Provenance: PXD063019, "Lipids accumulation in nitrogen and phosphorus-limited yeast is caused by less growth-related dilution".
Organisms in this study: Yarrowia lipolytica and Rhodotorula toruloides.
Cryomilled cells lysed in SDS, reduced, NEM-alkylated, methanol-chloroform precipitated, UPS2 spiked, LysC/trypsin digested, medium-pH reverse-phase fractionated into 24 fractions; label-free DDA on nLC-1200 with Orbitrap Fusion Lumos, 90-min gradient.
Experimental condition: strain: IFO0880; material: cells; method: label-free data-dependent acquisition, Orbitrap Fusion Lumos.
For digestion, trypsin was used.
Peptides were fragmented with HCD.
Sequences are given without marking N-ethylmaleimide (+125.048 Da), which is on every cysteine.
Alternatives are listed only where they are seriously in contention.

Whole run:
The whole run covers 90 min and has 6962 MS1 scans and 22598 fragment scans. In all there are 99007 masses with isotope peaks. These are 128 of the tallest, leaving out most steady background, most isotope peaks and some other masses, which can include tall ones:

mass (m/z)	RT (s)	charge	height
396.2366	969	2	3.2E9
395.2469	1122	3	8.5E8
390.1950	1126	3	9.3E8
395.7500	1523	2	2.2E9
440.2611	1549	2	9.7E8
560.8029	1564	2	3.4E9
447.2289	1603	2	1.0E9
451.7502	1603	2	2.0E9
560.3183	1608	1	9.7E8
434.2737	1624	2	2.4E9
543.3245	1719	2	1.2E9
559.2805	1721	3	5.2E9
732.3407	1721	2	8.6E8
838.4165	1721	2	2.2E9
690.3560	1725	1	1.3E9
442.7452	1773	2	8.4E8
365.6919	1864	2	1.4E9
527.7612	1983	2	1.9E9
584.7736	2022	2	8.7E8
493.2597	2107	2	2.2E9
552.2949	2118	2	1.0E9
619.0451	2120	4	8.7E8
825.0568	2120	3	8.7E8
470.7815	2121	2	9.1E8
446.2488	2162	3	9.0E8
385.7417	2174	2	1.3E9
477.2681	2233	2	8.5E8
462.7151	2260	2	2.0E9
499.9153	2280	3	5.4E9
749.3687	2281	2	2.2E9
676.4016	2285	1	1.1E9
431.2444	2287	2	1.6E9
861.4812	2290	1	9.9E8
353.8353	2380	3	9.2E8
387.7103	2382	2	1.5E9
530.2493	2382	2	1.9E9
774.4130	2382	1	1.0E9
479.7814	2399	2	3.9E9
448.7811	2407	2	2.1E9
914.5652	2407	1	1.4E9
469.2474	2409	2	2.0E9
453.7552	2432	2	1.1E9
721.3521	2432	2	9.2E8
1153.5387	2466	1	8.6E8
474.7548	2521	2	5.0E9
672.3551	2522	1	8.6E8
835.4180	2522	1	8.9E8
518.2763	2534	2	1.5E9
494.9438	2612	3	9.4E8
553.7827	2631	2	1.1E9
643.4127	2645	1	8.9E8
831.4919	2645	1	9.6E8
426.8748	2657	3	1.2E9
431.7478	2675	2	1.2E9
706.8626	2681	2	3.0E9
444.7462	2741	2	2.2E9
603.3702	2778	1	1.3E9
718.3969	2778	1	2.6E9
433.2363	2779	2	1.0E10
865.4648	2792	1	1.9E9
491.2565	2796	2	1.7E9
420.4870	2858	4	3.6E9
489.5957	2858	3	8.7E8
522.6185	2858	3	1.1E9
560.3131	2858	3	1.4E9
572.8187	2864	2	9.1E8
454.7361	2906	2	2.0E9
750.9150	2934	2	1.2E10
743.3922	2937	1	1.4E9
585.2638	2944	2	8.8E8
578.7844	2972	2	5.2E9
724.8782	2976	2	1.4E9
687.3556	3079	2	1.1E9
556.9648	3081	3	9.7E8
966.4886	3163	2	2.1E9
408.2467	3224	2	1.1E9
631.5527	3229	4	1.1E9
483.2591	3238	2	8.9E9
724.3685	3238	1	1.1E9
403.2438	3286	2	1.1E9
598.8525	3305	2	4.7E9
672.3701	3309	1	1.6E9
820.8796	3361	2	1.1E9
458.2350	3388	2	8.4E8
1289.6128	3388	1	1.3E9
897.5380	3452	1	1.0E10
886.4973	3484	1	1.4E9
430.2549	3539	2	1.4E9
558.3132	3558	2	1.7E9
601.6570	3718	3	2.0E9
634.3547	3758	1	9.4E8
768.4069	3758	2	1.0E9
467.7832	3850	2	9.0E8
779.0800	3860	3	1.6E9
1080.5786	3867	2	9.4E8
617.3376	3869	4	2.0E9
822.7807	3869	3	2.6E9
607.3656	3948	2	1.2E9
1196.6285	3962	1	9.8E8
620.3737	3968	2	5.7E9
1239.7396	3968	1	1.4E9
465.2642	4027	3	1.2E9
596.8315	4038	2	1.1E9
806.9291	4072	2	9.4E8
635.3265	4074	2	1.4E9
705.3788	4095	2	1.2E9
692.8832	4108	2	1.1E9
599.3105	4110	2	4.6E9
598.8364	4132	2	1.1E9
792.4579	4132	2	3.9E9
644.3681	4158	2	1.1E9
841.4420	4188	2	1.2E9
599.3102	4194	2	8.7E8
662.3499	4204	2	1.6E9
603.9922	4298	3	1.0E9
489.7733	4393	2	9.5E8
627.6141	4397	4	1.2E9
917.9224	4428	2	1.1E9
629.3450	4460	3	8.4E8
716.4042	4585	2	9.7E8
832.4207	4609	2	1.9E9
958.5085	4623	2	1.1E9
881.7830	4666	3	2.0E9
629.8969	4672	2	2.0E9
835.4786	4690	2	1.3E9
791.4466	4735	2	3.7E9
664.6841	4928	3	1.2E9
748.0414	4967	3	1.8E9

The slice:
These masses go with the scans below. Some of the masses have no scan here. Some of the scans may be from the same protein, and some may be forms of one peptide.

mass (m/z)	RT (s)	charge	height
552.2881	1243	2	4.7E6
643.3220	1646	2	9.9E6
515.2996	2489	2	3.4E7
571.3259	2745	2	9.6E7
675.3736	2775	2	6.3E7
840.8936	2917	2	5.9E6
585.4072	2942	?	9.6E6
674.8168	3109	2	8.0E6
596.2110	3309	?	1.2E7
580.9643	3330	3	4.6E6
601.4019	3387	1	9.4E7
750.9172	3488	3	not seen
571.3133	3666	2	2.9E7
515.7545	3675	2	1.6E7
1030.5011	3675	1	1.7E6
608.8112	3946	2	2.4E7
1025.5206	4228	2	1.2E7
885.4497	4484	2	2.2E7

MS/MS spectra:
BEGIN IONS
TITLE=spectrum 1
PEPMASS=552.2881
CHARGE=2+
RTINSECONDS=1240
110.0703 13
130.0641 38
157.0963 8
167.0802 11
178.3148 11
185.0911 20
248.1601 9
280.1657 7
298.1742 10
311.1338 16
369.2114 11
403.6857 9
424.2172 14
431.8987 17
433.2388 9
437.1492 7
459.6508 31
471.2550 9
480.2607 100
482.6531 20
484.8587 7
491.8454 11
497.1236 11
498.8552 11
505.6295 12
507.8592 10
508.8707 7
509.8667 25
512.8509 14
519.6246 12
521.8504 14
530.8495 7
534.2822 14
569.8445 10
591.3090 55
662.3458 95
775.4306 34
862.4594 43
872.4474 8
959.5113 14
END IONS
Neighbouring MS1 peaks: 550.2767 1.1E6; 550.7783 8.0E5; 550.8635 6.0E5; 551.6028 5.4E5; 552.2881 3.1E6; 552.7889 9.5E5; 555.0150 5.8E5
Best candidate: GSPSIAGTGQTK
P(correct): 99%
Other candidates: none
Identified fragments: 248.1601: y2, 433.2388: y4, 534.2822: y5, 591.3090: y6, 662.3458: y7, 775.4306: y8, 862.4594: y9, 959.5113: y10, 480.2607: y10++, 471.2550: y10-H2O++, 311.1338: b4-H2O, 424.2172: b5-H2O, 157.0963: internal SP-CO, 167.0802: internal SP-H2O, 185.0911: internal SP, 280.1657: internal PSI-H2O, 298.1742: internal PSI, 369.2114: internal PSIA

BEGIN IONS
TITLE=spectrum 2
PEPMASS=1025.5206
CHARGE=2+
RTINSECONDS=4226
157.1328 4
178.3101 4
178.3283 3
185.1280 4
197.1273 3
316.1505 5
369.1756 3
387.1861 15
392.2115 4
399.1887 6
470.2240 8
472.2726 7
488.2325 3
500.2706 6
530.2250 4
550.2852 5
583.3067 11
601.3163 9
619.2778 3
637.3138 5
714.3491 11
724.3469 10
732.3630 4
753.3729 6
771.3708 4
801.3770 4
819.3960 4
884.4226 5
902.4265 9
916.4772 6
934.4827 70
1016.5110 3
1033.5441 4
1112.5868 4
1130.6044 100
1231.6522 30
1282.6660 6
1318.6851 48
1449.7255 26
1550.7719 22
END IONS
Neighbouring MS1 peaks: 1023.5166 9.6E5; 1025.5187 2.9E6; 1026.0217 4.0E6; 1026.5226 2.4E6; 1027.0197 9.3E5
Best candidate: ALSDLTMSTPVPLSSSATSGK
P(correct): 99%
Other candidates: none
Identified fragments: 392.2115: y4, 550.2852: y6, 637.3138: y7, 724.3469: y8, 934.4827: y10, 1033.5441: y11, 1130.6044: y12, 1231.6522: y13, 1318.6851: y14, 1449.7255: y15, 1550.7719: y16, 185.1280: b2, 387.1861: b4, 500.2706: b5, 601.3163: b6, 732.3630: b7, 819.3960: b8, 916.4772: y10-H2O, 1112.5868: y12-H2O, 369.1756: b4-H2O, 583.3067: b6-H2O, 714.3491: b7-H2O, 801.3770: b8-H2O, 902.4265: b9-H2O, 157.1328: a2, 472.2726: a5, 1016.5110: precursor-H2O++, 197.1273: internal PV, 316.1505: internal LSD

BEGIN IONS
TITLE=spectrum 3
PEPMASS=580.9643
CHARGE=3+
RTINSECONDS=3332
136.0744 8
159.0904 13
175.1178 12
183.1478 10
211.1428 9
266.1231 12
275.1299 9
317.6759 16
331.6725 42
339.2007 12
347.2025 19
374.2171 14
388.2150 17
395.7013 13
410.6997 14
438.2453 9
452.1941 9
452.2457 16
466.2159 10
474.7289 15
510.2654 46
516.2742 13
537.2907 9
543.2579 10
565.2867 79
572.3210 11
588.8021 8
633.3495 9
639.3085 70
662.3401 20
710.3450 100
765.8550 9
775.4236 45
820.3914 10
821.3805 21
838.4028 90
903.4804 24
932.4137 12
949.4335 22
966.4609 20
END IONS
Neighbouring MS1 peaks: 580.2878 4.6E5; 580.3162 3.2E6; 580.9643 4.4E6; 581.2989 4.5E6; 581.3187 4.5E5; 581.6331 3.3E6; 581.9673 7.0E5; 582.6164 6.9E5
Best candidate: AGHWLPLQQAEYTAR
P(correct): 99%
Other candidates: none
Identified fragments: 175.1178: y1, 347.2025: y3, 510.2654: y4, 639.3085: y5, 710.3450: y6, 838.4028: y7, 966.4609: y8, 588.8021: y10++, 266.1231: b3, 565.2867: b5, 662.3401: b6, 331.6725: b6++, 775.4236: b7, 388.2150: b7++, 903.4804: b8, 452.2457: b8++, 516.2742: b9++, 820.3914: y7-H2O, 821.3805: y7-NH3, 410.6997: y7-H2O++, 949.4335: y8-NH3, 474.7289: y8-H2O++, 537.2907: a5, 183.1478: internal LP-CO, 211.1428: internal LP, 339.2007: internal PLQ, 136.0744: immonium Y, 159.0904: immonium W

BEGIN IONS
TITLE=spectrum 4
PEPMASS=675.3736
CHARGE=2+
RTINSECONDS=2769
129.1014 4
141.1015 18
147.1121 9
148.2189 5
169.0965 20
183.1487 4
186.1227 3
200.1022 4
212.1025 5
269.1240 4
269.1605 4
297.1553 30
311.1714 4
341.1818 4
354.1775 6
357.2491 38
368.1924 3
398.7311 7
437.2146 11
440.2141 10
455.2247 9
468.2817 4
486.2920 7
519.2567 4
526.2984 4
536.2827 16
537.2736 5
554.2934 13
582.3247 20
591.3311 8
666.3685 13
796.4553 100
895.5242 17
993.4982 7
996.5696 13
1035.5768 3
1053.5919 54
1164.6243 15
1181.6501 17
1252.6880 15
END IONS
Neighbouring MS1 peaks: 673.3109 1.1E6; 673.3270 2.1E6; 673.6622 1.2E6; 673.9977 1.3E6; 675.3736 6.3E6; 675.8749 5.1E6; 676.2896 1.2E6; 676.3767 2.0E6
Best candidate: PAQGTVPNVEPLK
P(correct): 99%
Other candidates: none
Identified fragments: 147.1121: y1, 357.2491: y3, 486.2920: y4, 796.4553: y7, 398.7311: y7++, 895.5242: y8, 996.5696: y9, 1053.5919: y10, 1181.6501: y11, 591.3311: y11++, 1252.6880: y12, 169.0965: b2, 297.1553: b3, 354.1775: b4, 455.2247: b5, 554.2934: b6, 993.4982: b10, 129.1014: y1-H2O, 468.2817: y4-H2O, 1035.5768: y10-H2O, 1164.6243: y11-NH3, 582.3247: y11-H2O++, 437.2146: b5-H2O, 536.2827: b6-H2O, 141.1015: a2, 269.1605: a3, 526.2984: a6, 666.3685: precursor-H2O++, 200.1022: internal AQ, 212.1025: internal PN, 311.1714: internal VPN, 440.2141: internal PNVE

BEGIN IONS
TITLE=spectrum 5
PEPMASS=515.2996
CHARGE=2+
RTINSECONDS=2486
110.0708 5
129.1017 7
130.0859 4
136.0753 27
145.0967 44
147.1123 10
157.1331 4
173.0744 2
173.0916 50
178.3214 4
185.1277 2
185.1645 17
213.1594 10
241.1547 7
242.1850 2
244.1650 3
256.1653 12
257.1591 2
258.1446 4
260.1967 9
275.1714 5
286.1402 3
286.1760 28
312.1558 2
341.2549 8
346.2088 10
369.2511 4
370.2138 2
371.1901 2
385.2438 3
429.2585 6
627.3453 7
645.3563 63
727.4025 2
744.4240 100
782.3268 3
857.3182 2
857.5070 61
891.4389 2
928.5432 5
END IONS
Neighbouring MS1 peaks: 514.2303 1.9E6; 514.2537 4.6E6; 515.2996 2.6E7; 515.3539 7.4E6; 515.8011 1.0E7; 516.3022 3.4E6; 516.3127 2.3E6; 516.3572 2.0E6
Best candidate: TAIVEGLAQK
P(correct): 99%
Other candidates: none
Identified fragments: 147.1123: y1, 275.1714: y2, 346.2088: y3, 645.3563: y6, 744.4240: y7, 857.5070: y8, 429.2585: y8++, 928.5432: y9, 173.0916: b2, 286.1760: b3, 385.2438: b4, 129.1017: y1-H2O, 130.0859: y1-NH3, 257.1591: y2-H2O, 258.1446: y2-NH3, 627.3453: y6-H2O, 727.4025: y7-NH3, 145.0967: a2, 157.1331: internal AI-CO, 185.1277: internal AI, 185.1645: internal IV-CO, 213.1594: internal IV, 286.1402: internal VEG, 371.1901: internal EGLA

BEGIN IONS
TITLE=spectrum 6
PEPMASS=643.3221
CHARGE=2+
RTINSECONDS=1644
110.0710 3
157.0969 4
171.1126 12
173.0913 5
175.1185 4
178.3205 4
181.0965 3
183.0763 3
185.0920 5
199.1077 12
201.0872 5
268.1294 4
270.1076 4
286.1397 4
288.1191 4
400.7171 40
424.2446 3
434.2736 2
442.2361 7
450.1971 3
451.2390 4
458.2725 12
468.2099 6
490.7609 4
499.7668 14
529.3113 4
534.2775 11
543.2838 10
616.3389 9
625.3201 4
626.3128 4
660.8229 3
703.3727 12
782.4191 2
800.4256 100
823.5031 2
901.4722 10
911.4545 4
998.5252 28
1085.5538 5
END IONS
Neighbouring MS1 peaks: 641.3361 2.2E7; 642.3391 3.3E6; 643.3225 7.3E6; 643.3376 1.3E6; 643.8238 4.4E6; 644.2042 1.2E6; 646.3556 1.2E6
Best candidate: EASPTPSSAPSVR
P(correct): 99%
Other candidates: none
Identified fragments: 175.1185: y1, 458.2725: y4, 529.3113: y5, 616.3389: y6, 703.3727: y7, 800.4256: y8, 400.7171: y8++, 901.4722: y9, 451.2390: y9++, 998.5252: y10, 499.7668: y10++, 1085.5538: y11, 543.2838: y11++, 201.0872: b2, 288.1191: b3, 782.4191: y8-H2O, 442.2361: y9-H2O++, 490.7609: y10-H2O++, 534.2775: y11-H2O++, 183.0763: b2-H2O, 270.1076: b3-H2O, 468.2099: b5-H2O, 173.0913: a2, 157.0969: internal SP-CO, 171.1126: internal PT-CO, 181.0965: internal PT-H2O, 185.0920: internal SP, 199.1077: internal PT, 268.1294: internal SPT-H2O, 286.1397: internal SPT

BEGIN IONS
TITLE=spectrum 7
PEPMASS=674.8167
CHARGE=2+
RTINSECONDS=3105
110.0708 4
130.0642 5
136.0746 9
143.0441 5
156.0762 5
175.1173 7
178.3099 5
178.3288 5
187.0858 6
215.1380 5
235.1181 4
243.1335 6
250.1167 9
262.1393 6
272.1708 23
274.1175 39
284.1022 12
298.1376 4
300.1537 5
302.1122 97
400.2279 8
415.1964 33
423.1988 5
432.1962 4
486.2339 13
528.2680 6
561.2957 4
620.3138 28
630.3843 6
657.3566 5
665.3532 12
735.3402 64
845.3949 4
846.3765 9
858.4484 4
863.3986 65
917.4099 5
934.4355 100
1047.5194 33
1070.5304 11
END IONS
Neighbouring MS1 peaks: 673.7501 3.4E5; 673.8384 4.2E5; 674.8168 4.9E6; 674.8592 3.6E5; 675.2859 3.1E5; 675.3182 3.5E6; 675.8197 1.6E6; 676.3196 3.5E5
Best candidate: DWLAQN(+0.98)GYQPR
P(correct): 99%
Other candidates: none
Identified fragments: 175.1173: y1, 272.1708: y2, 400.2279: y3, 620.3138: y5, 735.3402: y6, 863.3986: y7, 934.4355: y8, 1047.5194: y9, 302.1122: b2, 415.1964: b3, 486.2339: b4, 846.3765: y7-NH3, 917.4099: y8-NH3, 284.1022: b2-H2O, 274.1175: a2, 136.0746: immonium Y

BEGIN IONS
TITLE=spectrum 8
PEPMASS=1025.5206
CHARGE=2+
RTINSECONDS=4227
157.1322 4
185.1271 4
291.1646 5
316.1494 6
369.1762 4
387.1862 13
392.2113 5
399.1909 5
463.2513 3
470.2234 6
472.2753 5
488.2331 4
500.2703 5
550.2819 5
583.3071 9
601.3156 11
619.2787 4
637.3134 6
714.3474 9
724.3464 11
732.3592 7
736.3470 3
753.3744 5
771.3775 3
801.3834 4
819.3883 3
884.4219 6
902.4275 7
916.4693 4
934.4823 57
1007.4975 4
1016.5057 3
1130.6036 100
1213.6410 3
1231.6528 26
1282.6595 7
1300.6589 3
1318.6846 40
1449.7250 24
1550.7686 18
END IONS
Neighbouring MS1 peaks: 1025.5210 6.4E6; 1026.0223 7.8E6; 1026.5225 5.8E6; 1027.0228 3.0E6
The same precursor as scan 2 and at about the same time. Recurring here: that scan's y7, y8, y10, y12, y13, y14, y15 and y16.
Best candidate: ALSDLTMSTPVPLSSSATSGK
P(correct): 99%
Other candidates: none
Identified fragments: 291.1646: y3, 392.2113: y4, 463.2513: y5, 550.2819: y6, 637.3134: y7, 724.3464: y8, 934.4823: y10, 1130.6036: y12, 1231.6528: y13, 1318.6846: y14, 1449.7250: y15, 1550.7686: y16, 185.1271: b2, 387.1862: b4, 500.2703: b5, 601.3156: b6, 732.3592: b7, 819.3883: b8, 916.4693: y10-H2O, 1213.6410: y13-H2O, 1300.6589: y14-H2O, 369.1762: b4-H2O, 583.3071: b6-H2O, 714.3474: b7-H2O, 801.3834: b8-H2O, 902.4275: b9-H2O, 157.1322: a2, 472.2753: a5, 1016.5057: precursor-H2O++, 316.1494: internal LSD

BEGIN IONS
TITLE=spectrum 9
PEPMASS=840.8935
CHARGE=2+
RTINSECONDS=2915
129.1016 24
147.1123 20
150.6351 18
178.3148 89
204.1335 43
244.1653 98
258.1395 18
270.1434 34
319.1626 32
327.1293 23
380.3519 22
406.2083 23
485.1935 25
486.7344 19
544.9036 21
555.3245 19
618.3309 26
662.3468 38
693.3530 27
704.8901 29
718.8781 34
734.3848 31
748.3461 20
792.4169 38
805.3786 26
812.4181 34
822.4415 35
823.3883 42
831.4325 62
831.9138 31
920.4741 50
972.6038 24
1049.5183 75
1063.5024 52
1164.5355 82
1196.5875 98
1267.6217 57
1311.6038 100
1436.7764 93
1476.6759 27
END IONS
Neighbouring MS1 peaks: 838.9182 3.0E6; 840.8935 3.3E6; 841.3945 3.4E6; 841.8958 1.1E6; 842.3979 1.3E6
Best candidate: SPNDAFEQSSVLSGSR
P(correct): 90%
Other candidates: none
Identified fragments: 792.4169: y8, 920.4741: y9, 1049.5183: y10, 1196.5875: y11, 1267.6217: y12, 485.1935: b5, 327.1293: internal PND

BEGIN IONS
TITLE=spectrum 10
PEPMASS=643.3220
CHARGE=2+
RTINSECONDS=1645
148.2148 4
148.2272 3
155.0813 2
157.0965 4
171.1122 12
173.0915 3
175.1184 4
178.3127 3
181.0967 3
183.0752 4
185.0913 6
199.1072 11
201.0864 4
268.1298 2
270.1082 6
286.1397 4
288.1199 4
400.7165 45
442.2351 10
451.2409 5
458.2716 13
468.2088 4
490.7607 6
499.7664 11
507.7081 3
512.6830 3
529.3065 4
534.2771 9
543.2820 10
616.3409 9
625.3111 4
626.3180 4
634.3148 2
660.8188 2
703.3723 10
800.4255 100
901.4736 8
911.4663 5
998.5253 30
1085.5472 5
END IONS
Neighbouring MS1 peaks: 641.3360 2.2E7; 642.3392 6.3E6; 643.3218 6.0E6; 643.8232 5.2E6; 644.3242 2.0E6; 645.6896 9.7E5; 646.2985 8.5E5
The same precursor as scan 6 and at about the same time. The peaks in common include scan 6's y8, y8++, y9, y9++, y10, y10++, y11 and y11++.
Best candidate: EASPTPSSAPSVR
P(correct): 99%
Other candidates: none
Identified fragments: 175.1184: y1, 458.2716: y4, 529.3065: y5, 616.3409: y6, 703.3723: y7, 800.4255: y8, 400.7165: y8++, 901.4736: y9, 451.2409: y9++, 998.5253: y10, 499.7664: y10++, 1085.5472: y11, 543.2820: y11++, 201.0864: b2, 288.1199: b3, 442.2351: y9-H2O++, 490.7607: y10-H2O++, 534.2771: y11-H2O++, 183.0752: b2-H2O, 270.1082: b3-H2O, 468.2088: b5-H2O, 173.0915: a2, 634.3148: precursor-H2O++, 157.0965: internal SP-CO, 171.1122: internal PT-CO, 181.0967: internal PT-H2O, 185.0913: internal SP, 199.1072: internal PT, 268.1298: internal SPT-H2O, 286.1397: internal SPT

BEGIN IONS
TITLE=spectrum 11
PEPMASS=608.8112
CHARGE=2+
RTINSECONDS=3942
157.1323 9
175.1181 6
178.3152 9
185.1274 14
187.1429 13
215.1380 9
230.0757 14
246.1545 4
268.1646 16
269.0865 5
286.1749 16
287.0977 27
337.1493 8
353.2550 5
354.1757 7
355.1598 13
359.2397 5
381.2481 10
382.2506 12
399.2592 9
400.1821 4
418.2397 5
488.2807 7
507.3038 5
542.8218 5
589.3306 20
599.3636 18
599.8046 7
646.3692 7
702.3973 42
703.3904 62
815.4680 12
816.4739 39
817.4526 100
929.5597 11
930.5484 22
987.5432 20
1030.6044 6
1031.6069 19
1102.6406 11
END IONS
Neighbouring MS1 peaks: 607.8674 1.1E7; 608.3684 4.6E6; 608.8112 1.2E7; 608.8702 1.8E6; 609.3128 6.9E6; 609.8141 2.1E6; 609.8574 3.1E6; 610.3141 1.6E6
Best candidate: DNGIDLTELAR
P(correct): 99%
Other candidates: none
Identified fragments: 175.1181: y1, 246.1545: y2, 359.2397: y3, 488.2807: y4, 589.3306: y5, 987.5432: y9, 230.0757: b2, 287.0977: b3, 400.1821: b4, 269.0865: b3-H2O, 599.8046: precursor-H2O++

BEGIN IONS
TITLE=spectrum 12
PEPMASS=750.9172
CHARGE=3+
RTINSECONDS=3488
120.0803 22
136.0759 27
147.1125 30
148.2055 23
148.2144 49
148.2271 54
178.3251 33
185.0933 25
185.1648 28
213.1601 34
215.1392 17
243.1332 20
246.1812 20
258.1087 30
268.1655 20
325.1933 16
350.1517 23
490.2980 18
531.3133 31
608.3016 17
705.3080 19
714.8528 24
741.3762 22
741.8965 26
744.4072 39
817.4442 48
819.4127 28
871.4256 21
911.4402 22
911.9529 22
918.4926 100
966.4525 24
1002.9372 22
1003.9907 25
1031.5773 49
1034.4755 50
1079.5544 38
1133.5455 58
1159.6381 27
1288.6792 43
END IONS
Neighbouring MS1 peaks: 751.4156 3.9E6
Best candidate: unidentified
Several fragments fit a peptide of similar m/z: VLEQLTGQTPVTSK, charge 2, m/z 750.92; its peaks: 147.1125: y1, 213.1601: b2, 531.3133: y5, 817.4442: y8, 918.4926: y9, 1031.5773: y10, 1159.6381: y11, 1288.6792: y12

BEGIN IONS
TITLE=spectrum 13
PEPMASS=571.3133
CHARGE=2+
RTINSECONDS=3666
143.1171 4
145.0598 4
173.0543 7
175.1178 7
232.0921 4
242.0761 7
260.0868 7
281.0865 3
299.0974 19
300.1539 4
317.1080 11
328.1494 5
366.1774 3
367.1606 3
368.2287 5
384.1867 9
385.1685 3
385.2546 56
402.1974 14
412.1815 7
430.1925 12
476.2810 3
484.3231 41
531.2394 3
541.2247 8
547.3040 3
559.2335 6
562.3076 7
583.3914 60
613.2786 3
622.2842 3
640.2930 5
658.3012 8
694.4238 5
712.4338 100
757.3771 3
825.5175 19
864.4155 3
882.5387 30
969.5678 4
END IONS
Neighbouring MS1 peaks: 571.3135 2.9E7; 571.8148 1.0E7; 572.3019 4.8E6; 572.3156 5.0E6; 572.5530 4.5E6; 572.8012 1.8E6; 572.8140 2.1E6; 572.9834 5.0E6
Best candidate: DGSGLEVVPIR
P(correct): 99%
Other candidates: none
Identified fragments: 175.1178: y1, 385.2546: y3, 484.3231: y4, 583.3914: y5, 712.4338: y6, 825.5175: y7, 882.5387: y8, 969.5678: y9, 173.0543: b2, 260.0868: b3, 317.1080: b4, 430.1925: b5, 559.2335: b6, 658.3012: b7, 757.3771: b8, 368.2287: y3-NH3, 694.4238: y6-H2O, 476.2810: y9-H2O++, 242.0761: b3-H2O, 299.0974: b4-H2O, 412.1815: b5-H2O, 541.2247: b6-H2O, 640.2930: b7-H2O, 145.0598: a2, 232.0921: a3, 402.1974: a5, 531.2394: a6, 562.3076: precursor-H2O++, 300.1539: internal GLE

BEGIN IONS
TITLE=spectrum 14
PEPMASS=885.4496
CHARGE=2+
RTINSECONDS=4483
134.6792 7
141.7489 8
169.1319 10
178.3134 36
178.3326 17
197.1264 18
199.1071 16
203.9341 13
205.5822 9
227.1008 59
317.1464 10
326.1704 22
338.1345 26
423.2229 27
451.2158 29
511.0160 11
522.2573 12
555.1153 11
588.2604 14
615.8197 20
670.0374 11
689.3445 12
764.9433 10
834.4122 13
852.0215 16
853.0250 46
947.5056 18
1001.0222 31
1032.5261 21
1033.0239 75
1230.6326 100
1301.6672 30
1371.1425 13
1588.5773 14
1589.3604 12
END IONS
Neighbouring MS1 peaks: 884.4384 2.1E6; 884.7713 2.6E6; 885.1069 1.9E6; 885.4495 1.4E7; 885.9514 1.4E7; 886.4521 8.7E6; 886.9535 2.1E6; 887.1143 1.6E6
Best candidate: EPEIAPWIAETDVATK
P(correct): 90%
Other candidates: none
Identified fragments: 834.4122: y8, 947.5056: y9, 1230.6326: y11, 615.8197: y11++, 1301.6672: y12, 227.1008: b2, 338.1345: b3-H2O, 451.2158: b4-H2O, 522.2573: b5-H2O, 199.1071: a2

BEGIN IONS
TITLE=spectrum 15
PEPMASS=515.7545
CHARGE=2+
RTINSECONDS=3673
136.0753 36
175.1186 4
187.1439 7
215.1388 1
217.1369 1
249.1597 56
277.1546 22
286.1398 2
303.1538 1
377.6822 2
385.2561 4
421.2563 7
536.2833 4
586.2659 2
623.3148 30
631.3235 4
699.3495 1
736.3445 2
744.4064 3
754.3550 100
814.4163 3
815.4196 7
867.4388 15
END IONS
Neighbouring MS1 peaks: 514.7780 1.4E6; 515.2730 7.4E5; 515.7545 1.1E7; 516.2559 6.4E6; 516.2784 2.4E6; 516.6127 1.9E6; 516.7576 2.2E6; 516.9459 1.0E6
Best candidate: YLMSDFVR
P(correct): 99%
Other candidates: none
Identified fragments: 175.1186: y1, 421.2563: y3, 536.2833: y4, 623.3148: y5, 754.3550: y6, 377.6822: y6++, 867.4388: y7, 277.1546: b2, 303.1538: y5-H2O++, 736.3445: y6-H2O, 249.1597: a2, 136.0753: immonium Y

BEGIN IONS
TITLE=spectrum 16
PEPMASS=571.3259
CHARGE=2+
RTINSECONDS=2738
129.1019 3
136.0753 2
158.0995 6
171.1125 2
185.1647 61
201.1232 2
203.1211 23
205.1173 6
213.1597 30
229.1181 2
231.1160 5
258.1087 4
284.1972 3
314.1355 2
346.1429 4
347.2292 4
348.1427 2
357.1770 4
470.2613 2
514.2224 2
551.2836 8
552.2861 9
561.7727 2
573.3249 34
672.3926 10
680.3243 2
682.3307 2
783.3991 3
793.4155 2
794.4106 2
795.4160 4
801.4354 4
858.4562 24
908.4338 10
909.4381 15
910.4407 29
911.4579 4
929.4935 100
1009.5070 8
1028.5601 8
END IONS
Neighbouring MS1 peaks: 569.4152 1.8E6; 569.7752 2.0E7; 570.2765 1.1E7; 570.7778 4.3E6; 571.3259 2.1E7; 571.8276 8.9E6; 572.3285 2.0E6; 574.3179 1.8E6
Best candidate: IVAGEVPESLK
P(correct): 99%
Other candidates: none
Identified fragments: 347.2292: y3, 573.3249: y5, 672.3926: y6, 801.4354: y7, 858.4562: y8, 929.4935: y9, 1028.5601: y10, 213.1597: b2, 284.1972: b3, 470.2613: b5, 129.1019: y1-H2O, 185.1647: a2, 171.1125: internal VA, 201.1232: internal SL, 229.1181: internal EV, 258.1087: internal AGE, 314.1355: internal PES, 357.1770: internal VAGE
Probably mixed in: MVDLEPSGYK, charge 2, m/z 569.77; its peaks: 231.1160: b2, 346.1429: b3, 551.2836: y5, 680.3243: y6, 908.4338: y8

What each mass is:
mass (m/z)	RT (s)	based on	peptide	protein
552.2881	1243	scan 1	GSPSIAGTGQTK	Kinase (A0A0K3CR77)
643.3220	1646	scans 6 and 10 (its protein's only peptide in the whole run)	EASPTPSSAPSVR	Uncharacterized protein (A0A0K3CDK7) (rests on one peptide)
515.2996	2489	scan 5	TAIVEGLAQK	BY PROTMAP: gi|472585379|gb|EMS22933.1| heat shock protein/chaperonin [Rhodosporidium toruloides NP11] gi|647399511|emb|CDR44349.1| RHTO0S09e02938g1_1 [Rhodosporidium toruloides] (A0A0K3CMG5)
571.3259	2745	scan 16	IVAGEVPESLK	BY PROTMAP: gi|472585379|gb|EMS22933.1| heat shock protein/chaperonin [Rhodosporidium toruloides NP11] gi|647399511|emb|CDR44349.1| RHTO0S09e02938g1_1 [Rhodosporidium toruloides] (A0A0K3CMG5)
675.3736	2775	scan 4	PAQGTVPNVEPLK	BY PROTMAP: gi|472587754|gb|EMS25250.1| plasma membrane protein [Rhodosporidium toruloides NP11] gi|647398814|emb|CDR43048.1| RHTO0S07e07294g1_1 [Rhodosporidium toruloides] (A0A0K3CGC3)
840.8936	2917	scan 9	SPNDAFEQSSVLSGSR	BY PROTMAP: gi|342321004|gb|EGU12942.1| 2-dehydropantoate 2-reductase [Rhodotorula glutinis ATCC 204091] (A0A0K3CEW0)
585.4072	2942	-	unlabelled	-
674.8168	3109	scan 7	DWLAQN(+0.98)GYQPR	BY PROTMAP: gi|472585379|gb|EMS22933.1| heat shock protein/chaperonin [Rhodosporidium toruloides NP11] gi|647399511|emb|CDR44349.1| RHTO0S09e02938g1_1 [Rhodosporidium toruloides] (A0A0K3CMG5)
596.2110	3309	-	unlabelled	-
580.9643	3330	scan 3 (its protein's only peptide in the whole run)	AGHWLPLQQAEYTAR	FGENESH: predicted gene_8.76 protein (A0A0K3CIQ4) (rests on one peptide)
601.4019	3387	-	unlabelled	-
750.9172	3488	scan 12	unlabelled	-
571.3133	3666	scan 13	DGSGLEVVPIR	BY PROTMAP: gi|472585379|gb|EMS22933.1| heat shock protein/chaperonin [Rhodosporidium toruloides NP11] gi|647399511|emb|CDR44349.1| RHTO0S09e02938g1_1 [Rhodosporidium toruloides] (A0A0K3CMG5)
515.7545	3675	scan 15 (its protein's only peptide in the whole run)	YLMSDFVR	Endoribonuclease YSH1 (A0A0K3CD56) (rests on one peptide)
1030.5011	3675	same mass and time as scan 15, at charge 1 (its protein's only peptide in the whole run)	YLMSDFVR	Endoribonuclease YSH1 (A0A0K3CD56) (rests on one peptide)
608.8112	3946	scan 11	DNGIDLTELAR	BY PROTMAP: gi|472585379|gb|EMS22933.1| heat shock protein/chaperonin [Rhodosporidium toruloides NP11] gi|647399511|emb|CDR44349.1| RHTO0S09e02938g1_1 [Rhodosporidium toruloides] (A0A0K3CMG5)
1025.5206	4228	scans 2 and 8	ALSDLTMSTPVPLSSSATSGK	Kinase (A0A0K3CR77)
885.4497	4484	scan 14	EPEIAPWIAETDVATK	BY PROTMAP: gi|472587754|gb|EMS25250.1| plasma membrane protein [Rhodosporidium toruloides NP11] gi|647398814|emb|CDR43048.1| RHTO0S07e07294g1_1 [Rhodosporidium toruloides] (A0A0K3CGC3)

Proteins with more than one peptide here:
- Scans 1, 2 and 8: 2 peptides of Kinase (FGENESH: predicted gene_11.63, A0A0K3CR77). These scans cover residues 21-41 and 850-861 of its 1455 residues.
- Scans 4 and 14: 2 peptides of BY PROTMAP: gi|472587754|gb|EMS25250.1| plasma membrane protein [Rhodosporidium toruloides NP11] gi|647398814|emb|CDR43048.1| RHTO0S07e07294g1_1 [Rhodosporidium toruloides] (FGENESH: predicted gene_7.234, A0A0K3CGC3). These scans cover residues 81-93 and 293-308 of its 698 residues.
- Scans 5, 7, 11, 13 and 16: 5 peptides of BY PROTMAP: gi|472585379|gb|EMS22933.1| heat shock protein/chaperonin [Rhodosporidium toruloides NP11] gi|647399511|emb|CDR44349.1| RHTO0S09e02938g1_1 [Rhodosporidium toruloides] (FGENESH: predicted gene_11.224, A0A0K3CMG5). These scans cover residues 94-104, 144-164, 737-747 and 787-797 of its 826 residues.